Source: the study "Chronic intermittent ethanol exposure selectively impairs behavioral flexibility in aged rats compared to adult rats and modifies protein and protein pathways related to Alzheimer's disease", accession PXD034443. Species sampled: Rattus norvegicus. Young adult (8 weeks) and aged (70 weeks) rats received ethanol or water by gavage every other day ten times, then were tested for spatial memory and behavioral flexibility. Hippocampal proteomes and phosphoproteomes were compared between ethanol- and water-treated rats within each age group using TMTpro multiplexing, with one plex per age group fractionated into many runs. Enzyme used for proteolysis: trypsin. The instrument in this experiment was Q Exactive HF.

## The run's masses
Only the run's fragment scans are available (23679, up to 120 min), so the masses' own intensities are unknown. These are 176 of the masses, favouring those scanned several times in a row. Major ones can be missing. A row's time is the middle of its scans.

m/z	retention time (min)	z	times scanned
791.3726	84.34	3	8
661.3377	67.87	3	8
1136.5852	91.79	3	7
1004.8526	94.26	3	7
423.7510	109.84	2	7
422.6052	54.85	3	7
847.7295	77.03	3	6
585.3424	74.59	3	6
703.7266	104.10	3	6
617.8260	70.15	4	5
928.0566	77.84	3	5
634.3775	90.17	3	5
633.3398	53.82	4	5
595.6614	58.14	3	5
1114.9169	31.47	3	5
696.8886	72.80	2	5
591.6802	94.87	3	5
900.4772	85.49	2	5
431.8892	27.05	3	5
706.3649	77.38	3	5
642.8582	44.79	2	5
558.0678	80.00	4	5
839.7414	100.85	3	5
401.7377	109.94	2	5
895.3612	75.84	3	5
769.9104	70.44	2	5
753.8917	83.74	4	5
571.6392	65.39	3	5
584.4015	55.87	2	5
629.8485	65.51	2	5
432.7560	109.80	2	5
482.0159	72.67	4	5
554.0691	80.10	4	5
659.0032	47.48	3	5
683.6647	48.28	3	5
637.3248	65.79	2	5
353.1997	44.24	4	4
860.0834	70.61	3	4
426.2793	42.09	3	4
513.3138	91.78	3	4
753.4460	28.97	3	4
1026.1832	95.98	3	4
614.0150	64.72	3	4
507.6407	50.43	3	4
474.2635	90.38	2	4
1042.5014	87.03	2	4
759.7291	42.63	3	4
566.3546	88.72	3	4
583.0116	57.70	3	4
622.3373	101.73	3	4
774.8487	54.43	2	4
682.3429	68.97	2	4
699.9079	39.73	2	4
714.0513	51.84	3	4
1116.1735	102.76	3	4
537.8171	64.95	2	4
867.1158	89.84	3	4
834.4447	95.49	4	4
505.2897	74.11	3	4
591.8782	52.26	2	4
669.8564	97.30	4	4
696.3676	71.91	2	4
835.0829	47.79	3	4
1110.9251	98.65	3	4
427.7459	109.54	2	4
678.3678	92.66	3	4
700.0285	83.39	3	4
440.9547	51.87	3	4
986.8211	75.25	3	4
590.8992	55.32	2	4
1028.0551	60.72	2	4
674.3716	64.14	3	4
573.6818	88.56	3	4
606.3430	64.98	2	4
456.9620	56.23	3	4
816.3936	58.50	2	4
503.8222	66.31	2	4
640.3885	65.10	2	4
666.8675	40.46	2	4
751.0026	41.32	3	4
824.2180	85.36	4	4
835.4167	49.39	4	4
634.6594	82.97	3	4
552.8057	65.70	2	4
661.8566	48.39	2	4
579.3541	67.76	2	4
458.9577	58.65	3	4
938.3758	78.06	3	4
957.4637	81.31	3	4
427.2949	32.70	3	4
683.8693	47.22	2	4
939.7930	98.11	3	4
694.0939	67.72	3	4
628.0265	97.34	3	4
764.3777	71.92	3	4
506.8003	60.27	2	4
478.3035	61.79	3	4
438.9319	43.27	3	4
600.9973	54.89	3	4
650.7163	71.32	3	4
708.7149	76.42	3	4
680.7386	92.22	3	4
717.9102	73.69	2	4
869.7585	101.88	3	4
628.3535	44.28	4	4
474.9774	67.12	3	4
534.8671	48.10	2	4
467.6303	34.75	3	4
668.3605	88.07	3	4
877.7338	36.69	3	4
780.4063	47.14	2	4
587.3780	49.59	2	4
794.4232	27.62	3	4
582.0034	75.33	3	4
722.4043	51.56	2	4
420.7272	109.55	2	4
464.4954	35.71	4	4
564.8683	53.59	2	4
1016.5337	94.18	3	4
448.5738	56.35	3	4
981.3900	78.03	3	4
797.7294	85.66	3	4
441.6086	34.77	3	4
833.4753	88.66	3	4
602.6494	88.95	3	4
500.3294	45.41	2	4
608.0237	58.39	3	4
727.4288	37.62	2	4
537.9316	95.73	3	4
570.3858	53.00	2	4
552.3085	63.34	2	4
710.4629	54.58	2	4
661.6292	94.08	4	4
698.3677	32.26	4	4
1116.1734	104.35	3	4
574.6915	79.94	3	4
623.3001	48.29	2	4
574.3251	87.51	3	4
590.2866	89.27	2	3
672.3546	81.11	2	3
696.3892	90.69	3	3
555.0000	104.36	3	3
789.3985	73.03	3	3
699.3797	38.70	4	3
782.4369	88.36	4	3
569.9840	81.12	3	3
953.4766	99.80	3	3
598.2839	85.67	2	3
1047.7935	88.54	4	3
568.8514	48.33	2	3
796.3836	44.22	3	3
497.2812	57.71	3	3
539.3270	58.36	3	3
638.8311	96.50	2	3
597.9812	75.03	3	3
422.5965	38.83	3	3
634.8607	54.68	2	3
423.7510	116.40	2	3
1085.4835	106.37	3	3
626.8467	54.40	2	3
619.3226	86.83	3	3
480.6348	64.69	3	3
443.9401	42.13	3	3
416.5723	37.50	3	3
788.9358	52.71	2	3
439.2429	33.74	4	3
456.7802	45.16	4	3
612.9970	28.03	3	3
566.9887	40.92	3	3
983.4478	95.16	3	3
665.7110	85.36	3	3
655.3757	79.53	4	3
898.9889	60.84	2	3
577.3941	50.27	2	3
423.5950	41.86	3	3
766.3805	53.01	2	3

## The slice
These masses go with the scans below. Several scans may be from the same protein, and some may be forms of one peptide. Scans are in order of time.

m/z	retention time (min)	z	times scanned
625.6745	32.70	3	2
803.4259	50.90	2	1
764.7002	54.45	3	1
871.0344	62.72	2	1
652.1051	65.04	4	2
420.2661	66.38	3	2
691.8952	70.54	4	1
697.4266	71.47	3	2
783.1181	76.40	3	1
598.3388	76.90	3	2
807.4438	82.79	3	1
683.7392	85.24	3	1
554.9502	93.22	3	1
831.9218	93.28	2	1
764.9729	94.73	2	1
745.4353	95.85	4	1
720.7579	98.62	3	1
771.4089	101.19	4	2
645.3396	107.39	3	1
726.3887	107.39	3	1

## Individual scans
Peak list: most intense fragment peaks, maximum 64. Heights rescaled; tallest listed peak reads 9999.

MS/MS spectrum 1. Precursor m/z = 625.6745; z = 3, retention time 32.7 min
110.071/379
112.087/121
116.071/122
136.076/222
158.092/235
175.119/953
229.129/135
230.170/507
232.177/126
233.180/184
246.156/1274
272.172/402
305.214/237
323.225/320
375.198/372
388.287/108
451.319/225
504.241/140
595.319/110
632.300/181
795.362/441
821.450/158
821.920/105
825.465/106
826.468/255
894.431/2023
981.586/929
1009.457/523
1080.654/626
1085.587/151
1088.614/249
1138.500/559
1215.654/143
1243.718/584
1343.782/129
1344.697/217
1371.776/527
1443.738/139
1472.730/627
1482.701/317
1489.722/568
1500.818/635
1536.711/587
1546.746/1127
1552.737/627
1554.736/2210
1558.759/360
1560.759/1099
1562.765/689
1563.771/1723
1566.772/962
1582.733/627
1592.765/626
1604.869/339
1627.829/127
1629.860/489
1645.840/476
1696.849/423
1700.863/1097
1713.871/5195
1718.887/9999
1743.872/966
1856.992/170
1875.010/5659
Best match: (+304.21)-K(+304.21)EDVYQEEAR
Estimated probability: 99%
From: Zinc finger CCCH type containing 13 (Zc3h13, E9PSN4)
Annotated peaks: 175.119 is y1; 246.156 is y2; 375.198 is y3; 504.241 is y4; 632.300 is y5; 795.362 is y6; 894.431 is y7; 1009.457 is y8; 1138.500 is y9; 981.586 is b3; 1080.654 is b4; 1243.718 is b5; 1371.776 is b6; 1500.818 is b7; 1629.860 is b8; 158.092 is y1-NH3; 229.129 is y2-NH3; 1343.782 is a6; 1875.010 is p; 112.087 is imm R-NH3; 136.076 is imm Y; 305.214 is whole tag

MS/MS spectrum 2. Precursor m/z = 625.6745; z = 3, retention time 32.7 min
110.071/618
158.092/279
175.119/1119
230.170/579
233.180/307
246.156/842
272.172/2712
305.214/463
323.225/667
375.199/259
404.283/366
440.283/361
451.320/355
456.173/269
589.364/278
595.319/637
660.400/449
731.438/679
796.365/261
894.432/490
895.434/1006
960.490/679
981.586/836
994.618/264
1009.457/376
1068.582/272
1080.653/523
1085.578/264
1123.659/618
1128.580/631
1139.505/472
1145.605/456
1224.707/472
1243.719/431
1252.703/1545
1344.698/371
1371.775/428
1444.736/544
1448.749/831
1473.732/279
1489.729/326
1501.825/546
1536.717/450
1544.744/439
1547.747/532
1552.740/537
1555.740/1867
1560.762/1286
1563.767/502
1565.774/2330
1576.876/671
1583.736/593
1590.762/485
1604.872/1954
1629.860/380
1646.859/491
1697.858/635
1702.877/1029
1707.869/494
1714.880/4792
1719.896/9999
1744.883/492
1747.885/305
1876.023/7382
Same precursor as scan 1 and at about the same time. Recurring here: scan 1's b5, b6, b8, y1, y2, y3, y7 and y8.
Best match: (+304.21)-K(+304.21)EDVYQEEAR
Estimated probability: 90%
From: Zinc finger CCCH type containing 13 (Zc3h13, E9PSN4)
Annotated peaks: 175.119 is y1; 246.156 is y2; 375.199 is y3; 894.432 is y7; 1009.457 is y8; 981.586 is b3; 1080.653 is b4; 1243.719 is b5; 1371.775 is b6; 1629.860 is b8; 158.092 is y1-NH3; 305.214 is whole tag

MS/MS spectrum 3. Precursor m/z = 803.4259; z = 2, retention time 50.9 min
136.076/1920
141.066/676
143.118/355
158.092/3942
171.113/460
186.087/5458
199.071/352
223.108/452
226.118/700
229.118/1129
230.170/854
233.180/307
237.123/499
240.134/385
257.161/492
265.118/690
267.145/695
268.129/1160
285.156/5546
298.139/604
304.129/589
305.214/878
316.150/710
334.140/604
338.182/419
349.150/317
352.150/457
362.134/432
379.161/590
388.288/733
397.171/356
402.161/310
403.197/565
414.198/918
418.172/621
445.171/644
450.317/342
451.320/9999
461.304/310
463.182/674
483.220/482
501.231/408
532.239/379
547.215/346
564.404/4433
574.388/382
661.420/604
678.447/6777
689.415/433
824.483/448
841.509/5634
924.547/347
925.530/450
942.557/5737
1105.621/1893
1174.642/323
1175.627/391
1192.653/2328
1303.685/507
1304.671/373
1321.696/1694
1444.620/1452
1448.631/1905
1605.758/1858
Best match: NAVESYTYNIK(+304.21)
Estimated probability: 99%
From: Heat shock-related 70 kDa protein 2 (Hspa2, P14659)
Annotated peaks: 451.320 is y1; 564.404 is y2; 678.447 is y3; 841.509 is y4; 942.557 is y5; 1105.621 is y6; 1192.653 is y7; 1321.696 is y8; 186.087 is b2; 285.156 is b3; 414.198 is b4; 501.231 is b5; 661.420 is y3-NH3; 824.483 is y4-NH3; 924.547 is y5-H2O; 925.530 is y5-NH3; 1174.642 is y7-H2O; 1175.627 is y7-NH3; 1303.685 is y8-H2O; 1304.671 is y8-NH3; 267.145 is b3-H2O; 268.129 is b3-NH3; 397.171 is b4-NH3; 483.220 is b5-H2O; 158.092 is a2; 257.161 is a3; 143.118 is internal-AV-CO; 171.113 is internal-AV; 229.118 is internal-VE; 237.123 is internal-YT-CO; 265.118 is internal-YT; 298.139 is internal-VES-H2O; 316.150 is internal-VES; 334.140 is internal-SYT-H2O; 352.150 is internal-SYT; 379.161 is internal-TYN; 136.076 is imm Y; 305.214 is whole tag

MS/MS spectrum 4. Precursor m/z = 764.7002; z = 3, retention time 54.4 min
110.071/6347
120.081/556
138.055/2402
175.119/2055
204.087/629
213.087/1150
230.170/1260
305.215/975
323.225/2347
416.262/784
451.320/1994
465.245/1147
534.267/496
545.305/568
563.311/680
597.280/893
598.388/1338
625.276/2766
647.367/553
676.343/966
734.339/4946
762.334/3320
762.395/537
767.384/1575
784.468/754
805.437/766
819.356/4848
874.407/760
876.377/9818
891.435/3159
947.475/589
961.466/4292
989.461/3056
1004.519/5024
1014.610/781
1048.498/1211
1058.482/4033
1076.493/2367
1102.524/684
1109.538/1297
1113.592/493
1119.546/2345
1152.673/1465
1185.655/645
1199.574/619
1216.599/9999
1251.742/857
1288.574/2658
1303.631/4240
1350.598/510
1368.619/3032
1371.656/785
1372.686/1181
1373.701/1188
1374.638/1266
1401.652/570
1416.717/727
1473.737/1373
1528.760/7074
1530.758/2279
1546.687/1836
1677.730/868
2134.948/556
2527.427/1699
Best match: (+304.21)-C(+57.02)C(+57.02)HGGLSPDLQSMEQIR
Estimated probability: 99%
From: Serine/threonine-protein phosphatase PP1-alpha catalytic subunit (Ppp1ca, P62138) (or a close relative)
Annotated peaks: 175.119 is y1; 416.262 is y3; 545.305 is y4; 676.343 is y5; 891.435 is y7; 1004.519 is y8; 1119.546 is y9; 1216.599 is y10; 1303.631 is y11; 1416.717 is y12; 1473.737 is y13; 1530.758 is y14; 465.245 is b1; 625.276 is b2; 762.334 is b3; 819.356 is b4; 876.377 is b5; 989.461 is b6; 1076.493 is b7; 1288.574 is b9; 1401.652 is b10; 1102.524 is y9-NH3; 1199.574 is y10-NH3; 1058.482 is b7-H2O; 597.280 is a2; 734.339 is a3; 961.466 is a6; 1048.498 is a7; 213.087 is internal-PD; 110.071 is imm H; 305.215 is whole tag

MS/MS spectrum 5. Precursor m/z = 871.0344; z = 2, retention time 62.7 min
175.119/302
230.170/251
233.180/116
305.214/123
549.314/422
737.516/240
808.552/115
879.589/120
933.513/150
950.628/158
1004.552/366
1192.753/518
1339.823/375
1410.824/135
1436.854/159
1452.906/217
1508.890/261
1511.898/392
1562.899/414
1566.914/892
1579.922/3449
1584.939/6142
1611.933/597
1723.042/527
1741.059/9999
Best match: (+304.21)-K(+304.21)AAALEFLNR
Estimated probability: 90%
From: Stress-induced-phosphoprotein 1 (Stip1, O35814)
Annotated peaks: 175.119 is y1; 549.314 is y4; 933.513 is y8; 1004.552 is y9; 737.516 is b1; 808.552 is b2; 879.589 is b3; 950.628 is b4; 1192.753 is b6; 1339.823 is b7; 1452.906 is b8; 1741.059 is p; 305.214 is whole tag

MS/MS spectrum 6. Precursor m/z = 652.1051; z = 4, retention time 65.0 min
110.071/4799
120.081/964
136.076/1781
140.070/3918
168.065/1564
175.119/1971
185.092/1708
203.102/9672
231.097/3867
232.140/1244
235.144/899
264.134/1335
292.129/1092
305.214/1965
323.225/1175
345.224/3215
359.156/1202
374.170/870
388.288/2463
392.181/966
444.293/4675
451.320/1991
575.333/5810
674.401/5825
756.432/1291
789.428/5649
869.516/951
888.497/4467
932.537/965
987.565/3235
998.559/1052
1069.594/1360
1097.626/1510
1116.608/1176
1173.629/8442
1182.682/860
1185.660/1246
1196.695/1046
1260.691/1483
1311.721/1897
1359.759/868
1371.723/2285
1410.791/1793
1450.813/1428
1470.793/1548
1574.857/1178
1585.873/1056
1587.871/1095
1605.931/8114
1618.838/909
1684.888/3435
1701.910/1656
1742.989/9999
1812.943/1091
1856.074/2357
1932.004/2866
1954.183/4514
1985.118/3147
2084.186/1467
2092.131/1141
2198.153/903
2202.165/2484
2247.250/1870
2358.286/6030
Best match: TEQYVELHK(+304.21)GEVVDVMVIGR
Estimated probability: 99%
From: Gephyrin (Gphn, Q03555)
Annotated peaks: 175.119 is y1; 232.140 is y2; 345.224 is y3; 444.293 is y4; 575.333 is y5; 674.401 is y6; 789.428 is y7; 888.497 is y8; 987.565 is y9; 1116.608 is y10; 1173.629 is y11; 1605.931 is y12; 1742.989 is y13; 1856.074 is y14; 1985.118 is y15; 2084.186 is y16; 2247.250 is y17; 231.097 is b2; 359.156 is b3; 1618.838 is b11; 1932.004 is b14; 2358.286 is y18-NH3; 203.102 is a2; 264.134 is internal-QY-CO; 292.129 is internal-QY; 374.170 is internal-YVE-H2O; 392.181 is internal-YVE; 756.432 is internal-HK(+304.21)GE; 110.071 is imm H; 136.076 is imm Y; 305.214 is whole tag

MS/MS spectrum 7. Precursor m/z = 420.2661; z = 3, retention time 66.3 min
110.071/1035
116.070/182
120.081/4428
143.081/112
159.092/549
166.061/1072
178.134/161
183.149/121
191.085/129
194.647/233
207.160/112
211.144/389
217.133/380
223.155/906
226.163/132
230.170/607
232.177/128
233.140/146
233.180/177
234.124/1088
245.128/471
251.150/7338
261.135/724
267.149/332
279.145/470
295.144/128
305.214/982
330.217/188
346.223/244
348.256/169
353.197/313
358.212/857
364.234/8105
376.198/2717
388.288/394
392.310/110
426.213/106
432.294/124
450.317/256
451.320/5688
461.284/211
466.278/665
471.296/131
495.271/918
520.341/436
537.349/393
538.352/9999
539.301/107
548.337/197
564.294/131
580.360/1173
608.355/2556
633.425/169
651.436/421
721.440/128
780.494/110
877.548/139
Best match: IHIPFISK(+304.21)
Estimated probability: 99%
From: COP9 signalosome complex subunit 2 (Cops2, P61203)
Annotated peaks: 451.320 is y1; 226.163 is y1 2+; 538.352 is y2; 651.436 is y3; 251.150 is b2; 364.234 is b3; 461.284 is b4; 608.355 is b5; 721.440 is b6; 520.341 is y2-H2O; 633.425 is y3-H2O; 780.494 is y4-H2O; 877.548 is y5-H2O; 233.140 is b2-H2O; 346.223 is b3-H2O; 223.155 is a2; 580.360 is a5; 183.149 is internal-IP-CO; 211.144 is internal-IP; 217.133 is internal-PF-CO; 245.128 is internal-PF; 358.212 is internal-IPF; 471.296 is internal-IPFI; 495.271 is internal-HIPF; 110.071 is imm H; 120.081 is imm F; 305.214 is whole tag

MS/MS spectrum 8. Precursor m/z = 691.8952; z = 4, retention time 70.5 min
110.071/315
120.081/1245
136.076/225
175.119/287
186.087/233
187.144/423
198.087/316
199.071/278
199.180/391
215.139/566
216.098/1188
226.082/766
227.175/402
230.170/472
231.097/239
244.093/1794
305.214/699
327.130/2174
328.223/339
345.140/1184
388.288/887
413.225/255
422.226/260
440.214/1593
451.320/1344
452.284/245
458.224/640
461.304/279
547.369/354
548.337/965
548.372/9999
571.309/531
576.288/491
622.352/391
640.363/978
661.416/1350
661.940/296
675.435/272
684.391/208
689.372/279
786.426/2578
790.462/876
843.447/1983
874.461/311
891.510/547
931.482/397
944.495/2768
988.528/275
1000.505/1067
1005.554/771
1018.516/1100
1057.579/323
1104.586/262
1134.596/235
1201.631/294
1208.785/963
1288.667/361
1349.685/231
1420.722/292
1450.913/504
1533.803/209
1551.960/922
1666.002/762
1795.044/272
Best match: NETIILANTENTELK(+304.21)DLPK(+304.21)
Estimated probability: 99%
From: Twinfilin-1 (Twf1, Q5RJR2)
Annotated peaks: 451.320 is y1; 548.372 is y2; 1208.785 is y5; 1450.913 is y7; 1551.960 is y8; 1666.002 is y9; 1795.044 is y10; 244.093 is b2; 345.140 is b3; 458.224 is b4; 571.309 is b5; 684.391 is b6; 226.082 is b2-H2O; 327.130 is b3-H2O; 440.214 is b4-H2O; 216.098 is a2; 186.087 is internal-AN; 187.144 is internal-TI-CO; 199.180 is internal-II-CO; 215.139 is internal-TI; 227.175 is internal-II; 231.097 is internal-ET; 328.223 is internal-TII; 548.337 is internal-K(+304.21)D; 661.416 is internal-LK(+304.21)D; 675.435 is internal-ELK(+304.21); 790.462 is internal-ELK(+304.21)D; 305.214 is whole tag

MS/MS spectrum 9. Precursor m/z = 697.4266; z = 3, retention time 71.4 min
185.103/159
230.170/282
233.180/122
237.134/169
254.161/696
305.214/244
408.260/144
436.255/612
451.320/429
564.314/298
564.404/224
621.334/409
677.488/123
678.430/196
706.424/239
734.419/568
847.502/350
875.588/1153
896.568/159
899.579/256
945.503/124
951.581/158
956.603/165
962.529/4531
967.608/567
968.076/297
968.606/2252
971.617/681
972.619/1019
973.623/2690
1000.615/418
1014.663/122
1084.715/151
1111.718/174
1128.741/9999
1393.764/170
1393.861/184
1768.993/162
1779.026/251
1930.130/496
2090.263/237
Best match: (+304.21)-MQGILDPRPTIIK(+304.21)
Estimated probability: 99%
From: Gephyrin (Gphn, Q03555)
Annotated peaks: 451.320 is y1; 564.404 is y2; 677.488 is y3; 875.588 is y5; 1128.741 is y7; 436.255 is b1; 564.314 is b2; 621.334 is b3; 734.419 is b4; 847.502 is b5; 962.529 is b6; 1014.663 is y6-NH3; 1111.718 is y7-NH3; 945.503 is b6-NH3; 408.260 is a1; 706.424 is a4; 2090.263 is p; 254.161 is internal-PR; 678.430 is internal-PRPTII; 305.214 is whole tag

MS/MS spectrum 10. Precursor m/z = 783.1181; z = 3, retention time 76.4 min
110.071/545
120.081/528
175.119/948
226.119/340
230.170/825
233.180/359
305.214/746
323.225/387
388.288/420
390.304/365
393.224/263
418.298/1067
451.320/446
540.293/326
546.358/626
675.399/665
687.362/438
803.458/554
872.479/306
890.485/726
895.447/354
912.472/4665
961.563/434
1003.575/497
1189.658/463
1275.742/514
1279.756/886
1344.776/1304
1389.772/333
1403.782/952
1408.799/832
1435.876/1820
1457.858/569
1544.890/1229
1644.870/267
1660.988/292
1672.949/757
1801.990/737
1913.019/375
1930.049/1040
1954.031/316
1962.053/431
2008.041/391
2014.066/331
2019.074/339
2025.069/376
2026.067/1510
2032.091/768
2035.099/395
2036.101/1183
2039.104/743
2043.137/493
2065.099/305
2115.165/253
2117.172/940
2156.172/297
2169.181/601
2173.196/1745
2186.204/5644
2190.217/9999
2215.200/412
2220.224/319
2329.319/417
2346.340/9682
Best match: (+304.21)-LQEQSIK(+304.21)PQFFAFR
Estimated probability: 99%
From: TBC1 domain family, member 13 (Tbc1d13, A0ABK0LAM5)
Annotated peaks: 175.119 is y1; 393.224 is y3; 540.293 is y4; 687.362 is y5; 912.472 is y7; 1344.776 is y8; 1457.858 is y9; 1544.890 is y10; 1672.949 is y11; 1801.990 is y12; 1930.049 is y13; 418.298 is b1; 546.358 is b2; 675.399 is b3; 803.458 is b4; 890.485 is b5; 1003.575 is b6; 1435.876 is b7; 1660.988 is b9; 895.447 is y7-NH3; 1913.019 is y13-NH3; 872.479 is b5-H2O; 390.304 is a1; 120.081 is imm F; 305.214 is whole tag

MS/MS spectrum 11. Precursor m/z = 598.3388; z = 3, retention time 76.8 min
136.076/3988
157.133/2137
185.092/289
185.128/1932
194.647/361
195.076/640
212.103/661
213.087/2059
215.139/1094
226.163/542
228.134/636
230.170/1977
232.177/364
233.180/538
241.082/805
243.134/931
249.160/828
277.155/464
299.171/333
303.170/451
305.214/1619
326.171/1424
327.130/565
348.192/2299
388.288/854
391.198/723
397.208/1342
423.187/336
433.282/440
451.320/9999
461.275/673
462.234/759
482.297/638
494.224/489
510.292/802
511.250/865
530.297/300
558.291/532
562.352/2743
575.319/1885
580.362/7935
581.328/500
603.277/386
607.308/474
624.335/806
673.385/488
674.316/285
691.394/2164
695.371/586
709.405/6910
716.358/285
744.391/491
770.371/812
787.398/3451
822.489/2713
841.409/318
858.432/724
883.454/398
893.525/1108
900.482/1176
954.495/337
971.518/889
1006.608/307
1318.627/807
Best match: LAYINPDLALEEK(+304.21)
Estimated probability: 99%
From: Stress-induced-phosphoprotein 1 (Stip1, O35814)
Annotated peaks: 451.320 is y1; 226.163 is y1 2+; 580.362 is y2; 709.405 is y3; 822.489 is y4; 893.525 is y5; 1006.608 is y6; 185.128 is b2; 348.192 is b3; 461.275 is b4; 575.319 is b5; 787.398 is b7; 900.482 is b8; 971.518 is b9; 562.352 is y2-H2O; 691.394 is y3-H2O; 558.291 is b5-NH3; 770.371 is b7-NH3; 883.454 is b8-NH3; 954.495 is b9-NH3; 157.133 is a2; 433.282 is a4; 185.092 is internal-PD-CO; 212.103 is internal-NP; 213.087 is internal-PD; 215.139 is internal-LE-CO; 228.134 is internal-IN; 243.134 is internal-LE; 249.160 is internal-YI-CO; 277.155 is internal-YI; 326.171 is internal-PDL; 327.130 is internal-NPD; 391.198 is internal-YIN; 397.208 is internal-PDLA; 462.234 is internal-AYIN; 510.292 is internal-PDLAL; 136.076 is imm Y; 305.214 is whole tag

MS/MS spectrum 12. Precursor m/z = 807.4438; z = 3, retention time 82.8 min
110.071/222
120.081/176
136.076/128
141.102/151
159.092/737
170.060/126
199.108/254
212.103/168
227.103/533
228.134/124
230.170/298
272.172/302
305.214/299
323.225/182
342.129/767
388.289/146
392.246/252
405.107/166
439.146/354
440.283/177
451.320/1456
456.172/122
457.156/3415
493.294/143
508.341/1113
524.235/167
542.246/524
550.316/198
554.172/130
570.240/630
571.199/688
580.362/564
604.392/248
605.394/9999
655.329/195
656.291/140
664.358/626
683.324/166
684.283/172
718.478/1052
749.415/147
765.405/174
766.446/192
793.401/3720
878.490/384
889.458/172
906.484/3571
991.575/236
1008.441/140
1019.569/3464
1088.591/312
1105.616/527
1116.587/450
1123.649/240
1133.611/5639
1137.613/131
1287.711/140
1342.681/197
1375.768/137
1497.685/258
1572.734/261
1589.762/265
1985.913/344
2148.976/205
Best match: (+304.21)-STGNELLNPEDDLLPGK(+304.21)
Estimated probability: 99%
From: Gephyrin (Gphn, Q03555)
Annotated peaks: 451.320 is y1; 508.341 is y2; 605.394 is y3; 718.478 is y4; 1287.711 is y9; 392.246 is b1; 493.294 is b2; 550.316 is b3; 664.358 is b4; 793.401 is b5; 906.484 is b6; 1019.569 is b7; 1133.611 is b8; 1589.762 is b12; 749.415 is y11-NH3 2+; 889.458 is b6-NH3; 1116.587 is b8-NH3; 1342.681 is b10-NH3; 1572.734 is b12-NH3; 765.405 is a5; 878.490 is a6; 991.575 is a7; 1105.616 is a8; 199.108 is internal-PE-CO; 212.103 is internal-NP; 227.103 is internal-PE; 228.134 is internal-LN; 342.129 is internal-PED; 456.172 is internal-NPED; 457.156 is internal-PEDD; 570.240 is internal-PEDDL; 683.324 is internal-PEDDLL; 305.214 is whole tag

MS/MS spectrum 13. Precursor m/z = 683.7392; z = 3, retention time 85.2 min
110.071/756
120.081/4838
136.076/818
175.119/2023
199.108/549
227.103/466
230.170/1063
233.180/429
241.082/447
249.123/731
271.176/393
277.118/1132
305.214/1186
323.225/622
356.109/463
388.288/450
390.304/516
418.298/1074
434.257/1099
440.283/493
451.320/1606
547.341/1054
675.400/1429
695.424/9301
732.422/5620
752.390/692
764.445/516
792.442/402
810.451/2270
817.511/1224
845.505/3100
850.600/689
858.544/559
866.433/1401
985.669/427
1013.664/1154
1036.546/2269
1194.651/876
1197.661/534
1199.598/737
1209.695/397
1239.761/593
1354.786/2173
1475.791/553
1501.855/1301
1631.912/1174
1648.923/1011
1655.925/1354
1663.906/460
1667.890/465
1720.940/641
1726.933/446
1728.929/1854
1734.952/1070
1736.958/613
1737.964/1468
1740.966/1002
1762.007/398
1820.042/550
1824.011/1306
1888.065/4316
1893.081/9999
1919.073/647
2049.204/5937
Best match: (+304.21)-IK(+304.21)YPEN(+0.98)FFLLR
Estimated probability: 99%
From: Serine/threonine-protein phosphatase PP1-alpha catalytic subunit (Ppp1ca, P62138) (or a close relative)
Annotated peaks: 175.119 is y1; 695.424 is y5; 810.451 is y6; 1036.546 is y8; 1631.912 is y10; 418.298 is b1; 850.600 is b2; 1013.664 is b3; 1239.761 is b5; 1354.786 is b6; 1501.855 is b7; 1648.923 is b8; 1762.007 is b9; 271.176 is y2-NH3; 390.304 is a1; 985.669 is a3; 2049.204 is p; 120.081 is imm F; 136.076 is imm Y; 305.214 is whole tag

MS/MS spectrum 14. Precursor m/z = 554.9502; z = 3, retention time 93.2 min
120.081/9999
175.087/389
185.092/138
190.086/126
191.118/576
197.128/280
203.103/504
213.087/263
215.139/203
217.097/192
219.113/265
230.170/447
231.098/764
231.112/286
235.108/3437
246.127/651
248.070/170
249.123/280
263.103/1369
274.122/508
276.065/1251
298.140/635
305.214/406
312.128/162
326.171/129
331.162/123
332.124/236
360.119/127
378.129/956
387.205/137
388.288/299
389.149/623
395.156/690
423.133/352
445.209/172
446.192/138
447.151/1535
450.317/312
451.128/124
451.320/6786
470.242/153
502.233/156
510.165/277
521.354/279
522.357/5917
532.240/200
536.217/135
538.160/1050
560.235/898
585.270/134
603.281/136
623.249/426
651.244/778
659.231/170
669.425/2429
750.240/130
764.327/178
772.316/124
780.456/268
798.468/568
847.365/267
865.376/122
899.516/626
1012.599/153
Best match: DFDC(+57.02)IITEFAK(+304.21)
Estimated probability: 99%
From: Leucine-rich glioma-inactivated protein 1 (Lgi1, Q8K4Y5)
Annotated peaks: 451.320 is y1; 522.357 is y2; 669.425 is y3; 798.468 is y4; 899.516 is y5; 1012.599 is y6; 263.103 is b2; 378.129 is b3; 538.160 is b4; 651.244 is b5; 764.327 is b6; 865.376 is b7; 780.456 is y4-H2O; 360.119 is b3-H2O; 847.365 is b7-H2O; 235.108 is a2; 510.165 is a4; 623.249 is a5; 191.118 is internal-FA-CO; 197.128 is internal-IT-H2O; 203.103 is internal-TE-CO; 213.087 is internal-TE-H2O; 215.139 is internal-IT; 219.113 is internal-FA; 231.098 is internal-TE; 246.127 is internal-C(+57.02)I-CO; 248.070 is internal-DC(+57.02)-CO; 274.122 is internal-C(+57.02)I; 276.065 is internal-DC(+57.02); 387.205 is internal-C(+57.02)II; 389.149 is internal-DC(+57.02)I; 423.133 is internal-FDC(+57.02); 502.233 is internal-DC(+57.02)II; 536.217 is internal-FDC(+57.02)I; 120.081 is imm F; 305.214 is whole tag

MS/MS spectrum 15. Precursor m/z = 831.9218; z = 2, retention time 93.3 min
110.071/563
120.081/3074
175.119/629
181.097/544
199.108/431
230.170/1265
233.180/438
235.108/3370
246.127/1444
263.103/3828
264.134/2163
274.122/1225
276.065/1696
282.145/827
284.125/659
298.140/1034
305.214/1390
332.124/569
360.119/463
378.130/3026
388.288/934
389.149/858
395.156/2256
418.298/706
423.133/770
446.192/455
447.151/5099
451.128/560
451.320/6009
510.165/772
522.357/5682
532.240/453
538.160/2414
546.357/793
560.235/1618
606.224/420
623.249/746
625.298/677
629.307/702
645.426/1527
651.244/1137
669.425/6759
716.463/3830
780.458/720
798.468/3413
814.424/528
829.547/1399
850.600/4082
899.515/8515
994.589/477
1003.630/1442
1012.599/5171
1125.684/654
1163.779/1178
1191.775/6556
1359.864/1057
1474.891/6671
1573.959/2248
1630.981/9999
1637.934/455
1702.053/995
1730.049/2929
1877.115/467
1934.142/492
The same neutral mass as scan 14, at another charge and at about the same time. The peaks in common include scan 14's b4, b5, y1, y2, y3, y4, y5 and y6.
Best match: DFDC(+57.02)IITEFAK(+304.21)
Estimated probability: 99%
From: Leucine-rich glioma-inactivated protein 1 (Lgi1, Q8K4Y5)
Annotated peaks: 451.320 is y1; 522.357 is y2; 669.425 is y3; 798.468 is y4; 899.515 is y5; 1012.599 is y6; 1125.684 is y7; 263.103 is b2; 378.130 is b3; 538.160 is b4; 651.244 is b5; 780.458 is y4-H2O; 994.589 is y6-H2O; 360.119 is b3-H2O; 235.108 is a2; 510.165 is a4; 623.249 is a5; 246.127 is internal-C(+57.02)I-CO; 274.122 is internal-C(+57.02)I; 276.065 is internal-DC(+57.02); 389.149 is internal-DC(+57.02)I; 423.133 is internal-FDC(+57.02); 120.081 is imm F; 305.214 is whole tag

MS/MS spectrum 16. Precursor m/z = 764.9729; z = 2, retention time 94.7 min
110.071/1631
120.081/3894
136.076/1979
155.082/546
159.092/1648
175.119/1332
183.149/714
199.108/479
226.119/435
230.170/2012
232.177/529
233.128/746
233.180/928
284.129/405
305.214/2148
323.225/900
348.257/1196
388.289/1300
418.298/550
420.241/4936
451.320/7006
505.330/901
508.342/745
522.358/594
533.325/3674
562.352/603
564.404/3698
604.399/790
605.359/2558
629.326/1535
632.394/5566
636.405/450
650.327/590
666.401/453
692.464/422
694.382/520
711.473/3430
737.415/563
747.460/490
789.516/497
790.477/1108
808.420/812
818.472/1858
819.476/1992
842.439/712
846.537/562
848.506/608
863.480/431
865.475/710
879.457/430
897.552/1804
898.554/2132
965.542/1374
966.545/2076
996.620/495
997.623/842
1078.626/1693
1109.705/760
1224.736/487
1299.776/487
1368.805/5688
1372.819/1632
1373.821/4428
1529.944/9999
Best match: (+304.21)-DIVWFLK(+304.21)
Estimated probability: 99%
From: Exportin-4 (Xpo4, A0ABK0LER7)
Annotated peaks: 451.320 is y1; 564.404 is y2; 711.473 is y3; 897.552 is y4; 996.620 is y5; 1109.705 is y6; 420.241 is b1; 533.325 is b2; 632.394 is b3; 818.472 is b4; 965.542 is b5; 1078.626 is b6; 505.330 is a2; 604.399 is a3; 790.477 is a4; 120.081 is imm F; 159.092 is imm W; 305.214 is whole tag

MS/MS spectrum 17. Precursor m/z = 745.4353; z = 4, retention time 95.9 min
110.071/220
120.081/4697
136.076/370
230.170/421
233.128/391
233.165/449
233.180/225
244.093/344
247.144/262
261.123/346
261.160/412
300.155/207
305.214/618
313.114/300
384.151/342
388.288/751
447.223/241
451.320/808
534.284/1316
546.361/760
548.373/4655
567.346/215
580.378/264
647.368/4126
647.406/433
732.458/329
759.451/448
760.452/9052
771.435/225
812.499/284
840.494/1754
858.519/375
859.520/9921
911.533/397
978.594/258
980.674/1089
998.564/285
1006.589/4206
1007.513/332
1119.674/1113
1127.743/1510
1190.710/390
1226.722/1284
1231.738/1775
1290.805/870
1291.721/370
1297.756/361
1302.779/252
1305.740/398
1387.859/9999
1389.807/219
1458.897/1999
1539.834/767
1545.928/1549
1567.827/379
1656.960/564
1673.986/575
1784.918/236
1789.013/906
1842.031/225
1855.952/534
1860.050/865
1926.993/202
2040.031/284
Best match: (+304.21)-NDLIVFLADQSAPYFK(+304.21)PK(+304.21)
Estimated probability: 99%
From: T-cell immunomodulatory protein (Itfg1, Q8R4E1)
Annotated peaks: 451.320 is y1; 548.373 is y2; 980.674 is y3; 1127.743 is y4; 1290.805 is y5; 1387.859 is y6; 1458.897 is y7; 1545.928 is y8; 1673.986 is y9; 1789.013 is y10; 1860.050 is y11; 534.284 is b2; 647.368 is b3; 760.452 is b4; 859.520 is b5; 1006.589 is b6; 1119.674 is b7; 1190.710 is b8; 1305.740 is b9; 1656.960 is y9-NH3; 1842.031 is y11-H2O; 732.458 is a4; 978.594 is a6; 233.128 is internal-PY-CO; 233.165 is internal-FL-CO; 244.093 is internal-DQ; 247.144 is internal-VF; 261.123 is internal-PY; 261.160 is internal-FL; 300.155 is internal-LAD; 447.223 is internal-FLAD; 580.378 is internal-FK(+304.21); 840.494 is internal-PYFK(+304.21); 120.081 is imm F; 136.076 is imm Y; 305.214 is whole tag

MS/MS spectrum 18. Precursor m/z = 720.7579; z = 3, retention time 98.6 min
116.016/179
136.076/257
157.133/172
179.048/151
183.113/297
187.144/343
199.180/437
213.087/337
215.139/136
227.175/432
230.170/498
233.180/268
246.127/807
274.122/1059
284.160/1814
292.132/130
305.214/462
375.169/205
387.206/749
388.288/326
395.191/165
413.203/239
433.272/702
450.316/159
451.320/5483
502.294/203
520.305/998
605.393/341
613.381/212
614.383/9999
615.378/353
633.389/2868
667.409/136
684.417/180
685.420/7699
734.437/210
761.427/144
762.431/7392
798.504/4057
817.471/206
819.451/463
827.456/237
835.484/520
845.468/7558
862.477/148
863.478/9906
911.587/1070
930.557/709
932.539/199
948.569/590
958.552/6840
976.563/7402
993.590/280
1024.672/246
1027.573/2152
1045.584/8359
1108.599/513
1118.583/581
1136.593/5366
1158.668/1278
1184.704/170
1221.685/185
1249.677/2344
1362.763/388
Best match: (+304.21)-QSLETIC(+57.02)LLLAYK(+304.21)
Estimated probability: 99%
From: Serine/threonine-protein phosphatase PP1-alpha catalytic subunit (Ppp1ca, P62138) (or a close relative)
Annotated peaks: 451.320 is y1; 614.383 is y2; 685.420 is y3; 798.504 is y4; 911.587 is y5; 1024.672 is y6; 1184.704 is y7; 433.272 is b1; 520.305 is b2; 633.389 is b3; 762.431 is b4; 863.478 is b5; 976.563 is b6; 1136.593 is b7; 1249.677 is b8; 1362.763 is b9; 667.409 is y3-H2O; 502.294 is b2-H2O; 615.378 is b3-H2O; 845.468 is b5-H2O; 958.552 is b6-H2O; 1118.583 is b7-H2O; 605.393 is a3; 734.437 is a4; 835.484 is a5; 948.569 is a6; 1108.599 is a7; 1221.685 is a8; 187.144 is internal-TI-CO; 199.180 is internal-LL-CO; 215.139 is internal-TI; 227.175 is internal-LL; 246.127 is internal-IC(+57.02)-CO; 274.122 is internal-IC(+57.02); 375.169 is internal-TIC(+57.02); 387.206 is internal-IC(+57.02)L; 136.076 is imm Y; 305.214 is whole tag

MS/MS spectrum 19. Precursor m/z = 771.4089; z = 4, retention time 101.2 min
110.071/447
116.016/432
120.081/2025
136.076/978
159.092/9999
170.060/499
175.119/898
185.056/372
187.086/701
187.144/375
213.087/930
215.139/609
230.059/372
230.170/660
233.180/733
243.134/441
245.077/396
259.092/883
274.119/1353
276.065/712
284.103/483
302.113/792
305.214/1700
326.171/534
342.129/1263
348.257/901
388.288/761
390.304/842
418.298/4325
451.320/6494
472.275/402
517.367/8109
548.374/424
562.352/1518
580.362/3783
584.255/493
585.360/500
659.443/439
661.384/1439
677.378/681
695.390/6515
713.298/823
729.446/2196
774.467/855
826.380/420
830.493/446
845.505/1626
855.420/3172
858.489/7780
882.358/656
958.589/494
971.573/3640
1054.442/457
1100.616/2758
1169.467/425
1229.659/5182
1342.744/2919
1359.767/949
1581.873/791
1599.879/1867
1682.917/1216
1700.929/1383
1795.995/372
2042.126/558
Best match: IVPDEIEEIK(+304.21)ETLIDWC(+57.02)DEK(+304.21)
Estimated probability: 90%
From: Gephyrin (Gphn, Q03555)
Annotated peaks: 451.320 is y1; 580.362 is y2; 695.390 is y3; 855.420 is y4; 1599.879 is b11; 1700.929 is b12; 2042.126 is b15; 562.352 is y2-H2O; 677.378 is y3-H2O; 1581.873 is b11-H2O; 1682.917 is b12-H2O; 1795.995 is b13-H2O; 342.129 is internal-PDE; 584.255 is internal-PDEIE; 713.298 is internal-PDEIEE; 159.092 is imm W; 305.214 is whole tag

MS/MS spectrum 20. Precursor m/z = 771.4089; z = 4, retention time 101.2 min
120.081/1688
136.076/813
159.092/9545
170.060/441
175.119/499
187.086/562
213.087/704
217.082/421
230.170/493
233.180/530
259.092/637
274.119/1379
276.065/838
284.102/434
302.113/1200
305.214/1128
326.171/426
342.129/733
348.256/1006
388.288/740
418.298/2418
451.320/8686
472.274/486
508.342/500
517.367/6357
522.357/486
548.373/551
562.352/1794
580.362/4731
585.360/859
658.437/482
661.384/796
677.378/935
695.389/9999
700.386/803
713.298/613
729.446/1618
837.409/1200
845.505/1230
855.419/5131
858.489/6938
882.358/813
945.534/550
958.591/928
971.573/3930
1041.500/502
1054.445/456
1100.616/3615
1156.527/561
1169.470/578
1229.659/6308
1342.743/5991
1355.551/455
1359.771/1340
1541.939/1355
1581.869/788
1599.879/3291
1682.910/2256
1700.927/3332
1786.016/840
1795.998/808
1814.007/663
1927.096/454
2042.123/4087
The same precursor as scan 19 and at about the same time. Recurring here: scan 19's b11, b12, b15, y1, y2, y3 and y4.
Best match: IVPDEIEEIK(+304.21)ETLIDWC(+57.02)DEK(+304.21)
Estimated probability: 90%
From: Gephyrin (Gphn, Q03555)
Annotated peaks: 451.320 is y1; 580.362 is y2; 695.389 is y3; 855.419 is y4; 1041.500 is y5; 1156.527 is y6; 1599.879 is b11; 1700.927 is b12; 1814.007 is b13; 1927.096 is b14; 2042.123 is b15; 562.352 is y2-H2O; 677.378 is y3-H2O; 837.409 is y4-H2O; 1581.869 is b11-H2O; 1682.910 is b12-H2O; 1795.998 is b13-H2O; 1786.016 is a13; 213.087 is internal-PD; 259.092 is internal-EE; 274.119 is internal-DW-CO; 276.065 is internal-C(+57.02)D; 302.113 is internal-DW; 342.129 is internal-PDE; 713.298 is internal-PDEIEE; 159.092 is imm W; 305.214 is whole tag

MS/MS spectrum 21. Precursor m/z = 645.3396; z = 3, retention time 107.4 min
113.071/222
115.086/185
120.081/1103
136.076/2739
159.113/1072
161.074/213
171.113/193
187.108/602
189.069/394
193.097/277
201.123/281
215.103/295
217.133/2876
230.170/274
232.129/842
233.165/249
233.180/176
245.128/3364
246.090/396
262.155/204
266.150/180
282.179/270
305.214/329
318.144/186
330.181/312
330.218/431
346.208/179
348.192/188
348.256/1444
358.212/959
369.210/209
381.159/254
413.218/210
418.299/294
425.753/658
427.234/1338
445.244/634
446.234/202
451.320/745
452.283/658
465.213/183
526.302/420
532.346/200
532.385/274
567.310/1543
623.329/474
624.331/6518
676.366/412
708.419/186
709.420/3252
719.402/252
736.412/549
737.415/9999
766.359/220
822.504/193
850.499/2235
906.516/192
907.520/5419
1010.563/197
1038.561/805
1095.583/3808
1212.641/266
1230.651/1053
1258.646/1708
Best match: (+304.21)-FDGILGMGYPFISVN
Estimated probability: 99%
From: Cathepsin D (Ctsd, P24268)
Annotated peaks: 232.129 is y2; 676.366 is y6; 452.283 is b1; 567.310 is b2; 624.331 is b3; 737.415 is b4; 850.499 is b5; 907.520 is b6; 1038.561 is b7; 1095.583 is b8; 1258.646 is b9; 215.103 is y2-NH3; 719.402 is b4-H2O; 709.420 is a4; 822.504 is a5; 1010.563 is a7; 1230.651 is a9; 159.113 is internal-SV-CO; 161.074 is internal-GM-CO; 171.113 is internal-GI; 187.108 is internal-SV; 189.069 is internal-GM; 201.123 is internal-IS; 217.133 is internal-PF-CO; 245.128 is internal-PF; 246.090 is internal-GMG; 318.144 is internal-GYP; 330.181 is internal-FIS-H2O; 348.192 is internal-FIS; 358.212 is internal-PFI; 445.244 is internal-PFIS; 465.213 is internal-GYPF; 120.081 is imm F; 136.076 is imm Y; 305.214 is whole tag

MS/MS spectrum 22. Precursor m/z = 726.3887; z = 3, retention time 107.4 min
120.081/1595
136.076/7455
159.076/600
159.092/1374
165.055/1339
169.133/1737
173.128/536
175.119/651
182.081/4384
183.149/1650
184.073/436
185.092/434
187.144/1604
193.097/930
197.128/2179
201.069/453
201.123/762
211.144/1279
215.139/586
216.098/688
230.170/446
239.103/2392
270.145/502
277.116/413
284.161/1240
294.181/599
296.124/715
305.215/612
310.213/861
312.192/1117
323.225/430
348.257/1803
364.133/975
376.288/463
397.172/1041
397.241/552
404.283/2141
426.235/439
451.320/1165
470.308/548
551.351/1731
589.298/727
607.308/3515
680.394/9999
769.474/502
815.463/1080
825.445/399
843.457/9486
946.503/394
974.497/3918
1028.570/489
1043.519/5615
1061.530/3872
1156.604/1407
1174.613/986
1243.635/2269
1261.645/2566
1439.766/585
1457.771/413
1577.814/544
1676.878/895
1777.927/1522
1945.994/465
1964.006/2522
Best match: (+304.21)-VFEYMSLSPVIPLTGGY
Estimated probability: 99%
From: Mitochondrial potassium channel ATP-binding subunit (Abcb8, Q5RKI8)
Annotated peaks: 182.081 is y1; 239.103 is y2; 296.124 is y3; 397.172 is y4; 607.308 is y6; 404.283 is b1; 551.351 is b2; 680.394 is b3; 843.457 is b4; 974.497 is b5; 1061.530 is b6; 1174.613 is b7; 1261.645 is b8; 1457.771 is b10; 589.298 is y6-H2O; 825.445 is b4-H2O; 1043.519 is b6-H2O; 1156.604 is b7-H2O; 1243.635 is b8-H2O; 1439.766 is b10-H2O; 376.288 is a1; 815.463 is a4; 946.503 is a5; 159.076 is internal-TG; 169.133 is internal-PV-CO; 173.128 is internal-SL-CO; 183.149 is internal-IP-CO; 185.092 is internal-SP; 187.144 is internal-LT-CO; 197.128 is internal-PV; 201.123 is internal-SL; 211.144 is internal-IP; 215.139 is internal-LT; 216.098 is internal-TGG; 277.116 is internal-FE; 284.161 is internal-SPV; 294.181 is internal-PLT-H2O; 310.213 is internal-PVI; 312.192 is internal-PLT; 426.235 is internal-PLTGG; 120.081 is imm F; 136.076 is imm Y; 305.215 is whole tag

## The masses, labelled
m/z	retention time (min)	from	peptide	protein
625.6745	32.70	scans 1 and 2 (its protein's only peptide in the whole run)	(+304.21)-K(+304.21)EDVYQEEAR	Zc3h13 (rests on one peptide)
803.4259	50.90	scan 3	NAVESYTYNIK(+304.21)	Hspa2
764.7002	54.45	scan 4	(+304.21)-C(+57.02)C(+57.02)HGGLSPDLQSMEQIR	Ppp1ca (or a close relative)
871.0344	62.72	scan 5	(+304.21)-K(+304.21)AAALEFLNR	Stip1
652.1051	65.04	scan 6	TEQYVELHK(+304.21)GEVVDVMVIGR	Gphn
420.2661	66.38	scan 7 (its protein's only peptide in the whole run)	IHIPFISK(+304.21)	Cops2 (rests on one peptide)
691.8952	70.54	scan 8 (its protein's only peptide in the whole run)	NETIILANTENTELK(+304.21)DLPK(+304.21)	Twf1 (rests on one peptide)
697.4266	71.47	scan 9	(+304.21)-MQGILDPRPTIIK(+304.21)	Gphn
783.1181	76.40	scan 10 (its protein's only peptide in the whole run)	(+304.21)-LQEQSIK(+304.21)PQFFAFR	Tbc1d13 (rests on one peptide)
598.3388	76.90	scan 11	LAYINPDLALEEK(+304.21)	Stip1
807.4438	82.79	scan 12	(+304.21)-STGNELLNPEDDLLPGK(+304.21)	Gphn
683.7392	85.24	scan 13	(+304.21)-IK(+304.21)YPEN(+0.98)FFLLR	Ppp1ca (or a close relative)
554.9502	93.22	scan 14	DFDC(+57.02)IITEFAK(+304.21)	Lgi1
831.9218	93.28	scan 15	DFDC(+57.02)IITEFAK(+304.21)	Lgi1
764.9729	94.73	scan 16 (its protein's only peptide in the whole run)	(+304.21)-DIVWFLK(+304.21)	Xpo4 (rests on one peptide)
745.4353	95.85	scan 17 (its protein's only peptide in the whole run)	(+304.21)-NDLIVFLADQSAPYFK(+304.21)PK(+304.21)	Itfg1 (rests on one peptide)
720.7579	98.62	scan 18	(+304.21)-QSLETIC(+57.02)LLLAYK(+304.21)	Ppp1ca (or a close relative)
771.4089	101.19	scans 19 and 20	IVPDEIEEIK(+304.21)ETLIDWC(+57.02)DEK(+304.21)	Gphn
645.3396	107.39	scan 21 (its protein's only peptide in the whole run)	(+304.21)-FDGILGMGYPFISVN	Ctsd (rests on one peptide)
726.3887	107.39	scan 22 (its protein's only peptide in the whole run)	(+304.21)-VFEYMSLSPVIPLTGGY	Abcb8 (rests on one peptide)

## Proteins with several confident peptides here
- Scans 4, 13 and 18: 3 peptides of Serine/threonine-protein phosphatase PP1-alpha catalytic subunit (Ppp1ca, P62138). These scans cover residues 99-122 and 171-187 of its 330 residues. Each could also come from a close relative.
- Scans 5 and 11: 2 peptides of Stress-induced-phosphoprotein 1 (Stip1, O35814). These scans cover residues 78-87 and 352-364 of its 543 residues.
- Scans 6, 9, 12, 19 and 20: 4 peptides of Gephyrin (Gphn, Q03555). These scans cover residues 58-77, 537-553, 678-690 and 748-767 of its 768 residues.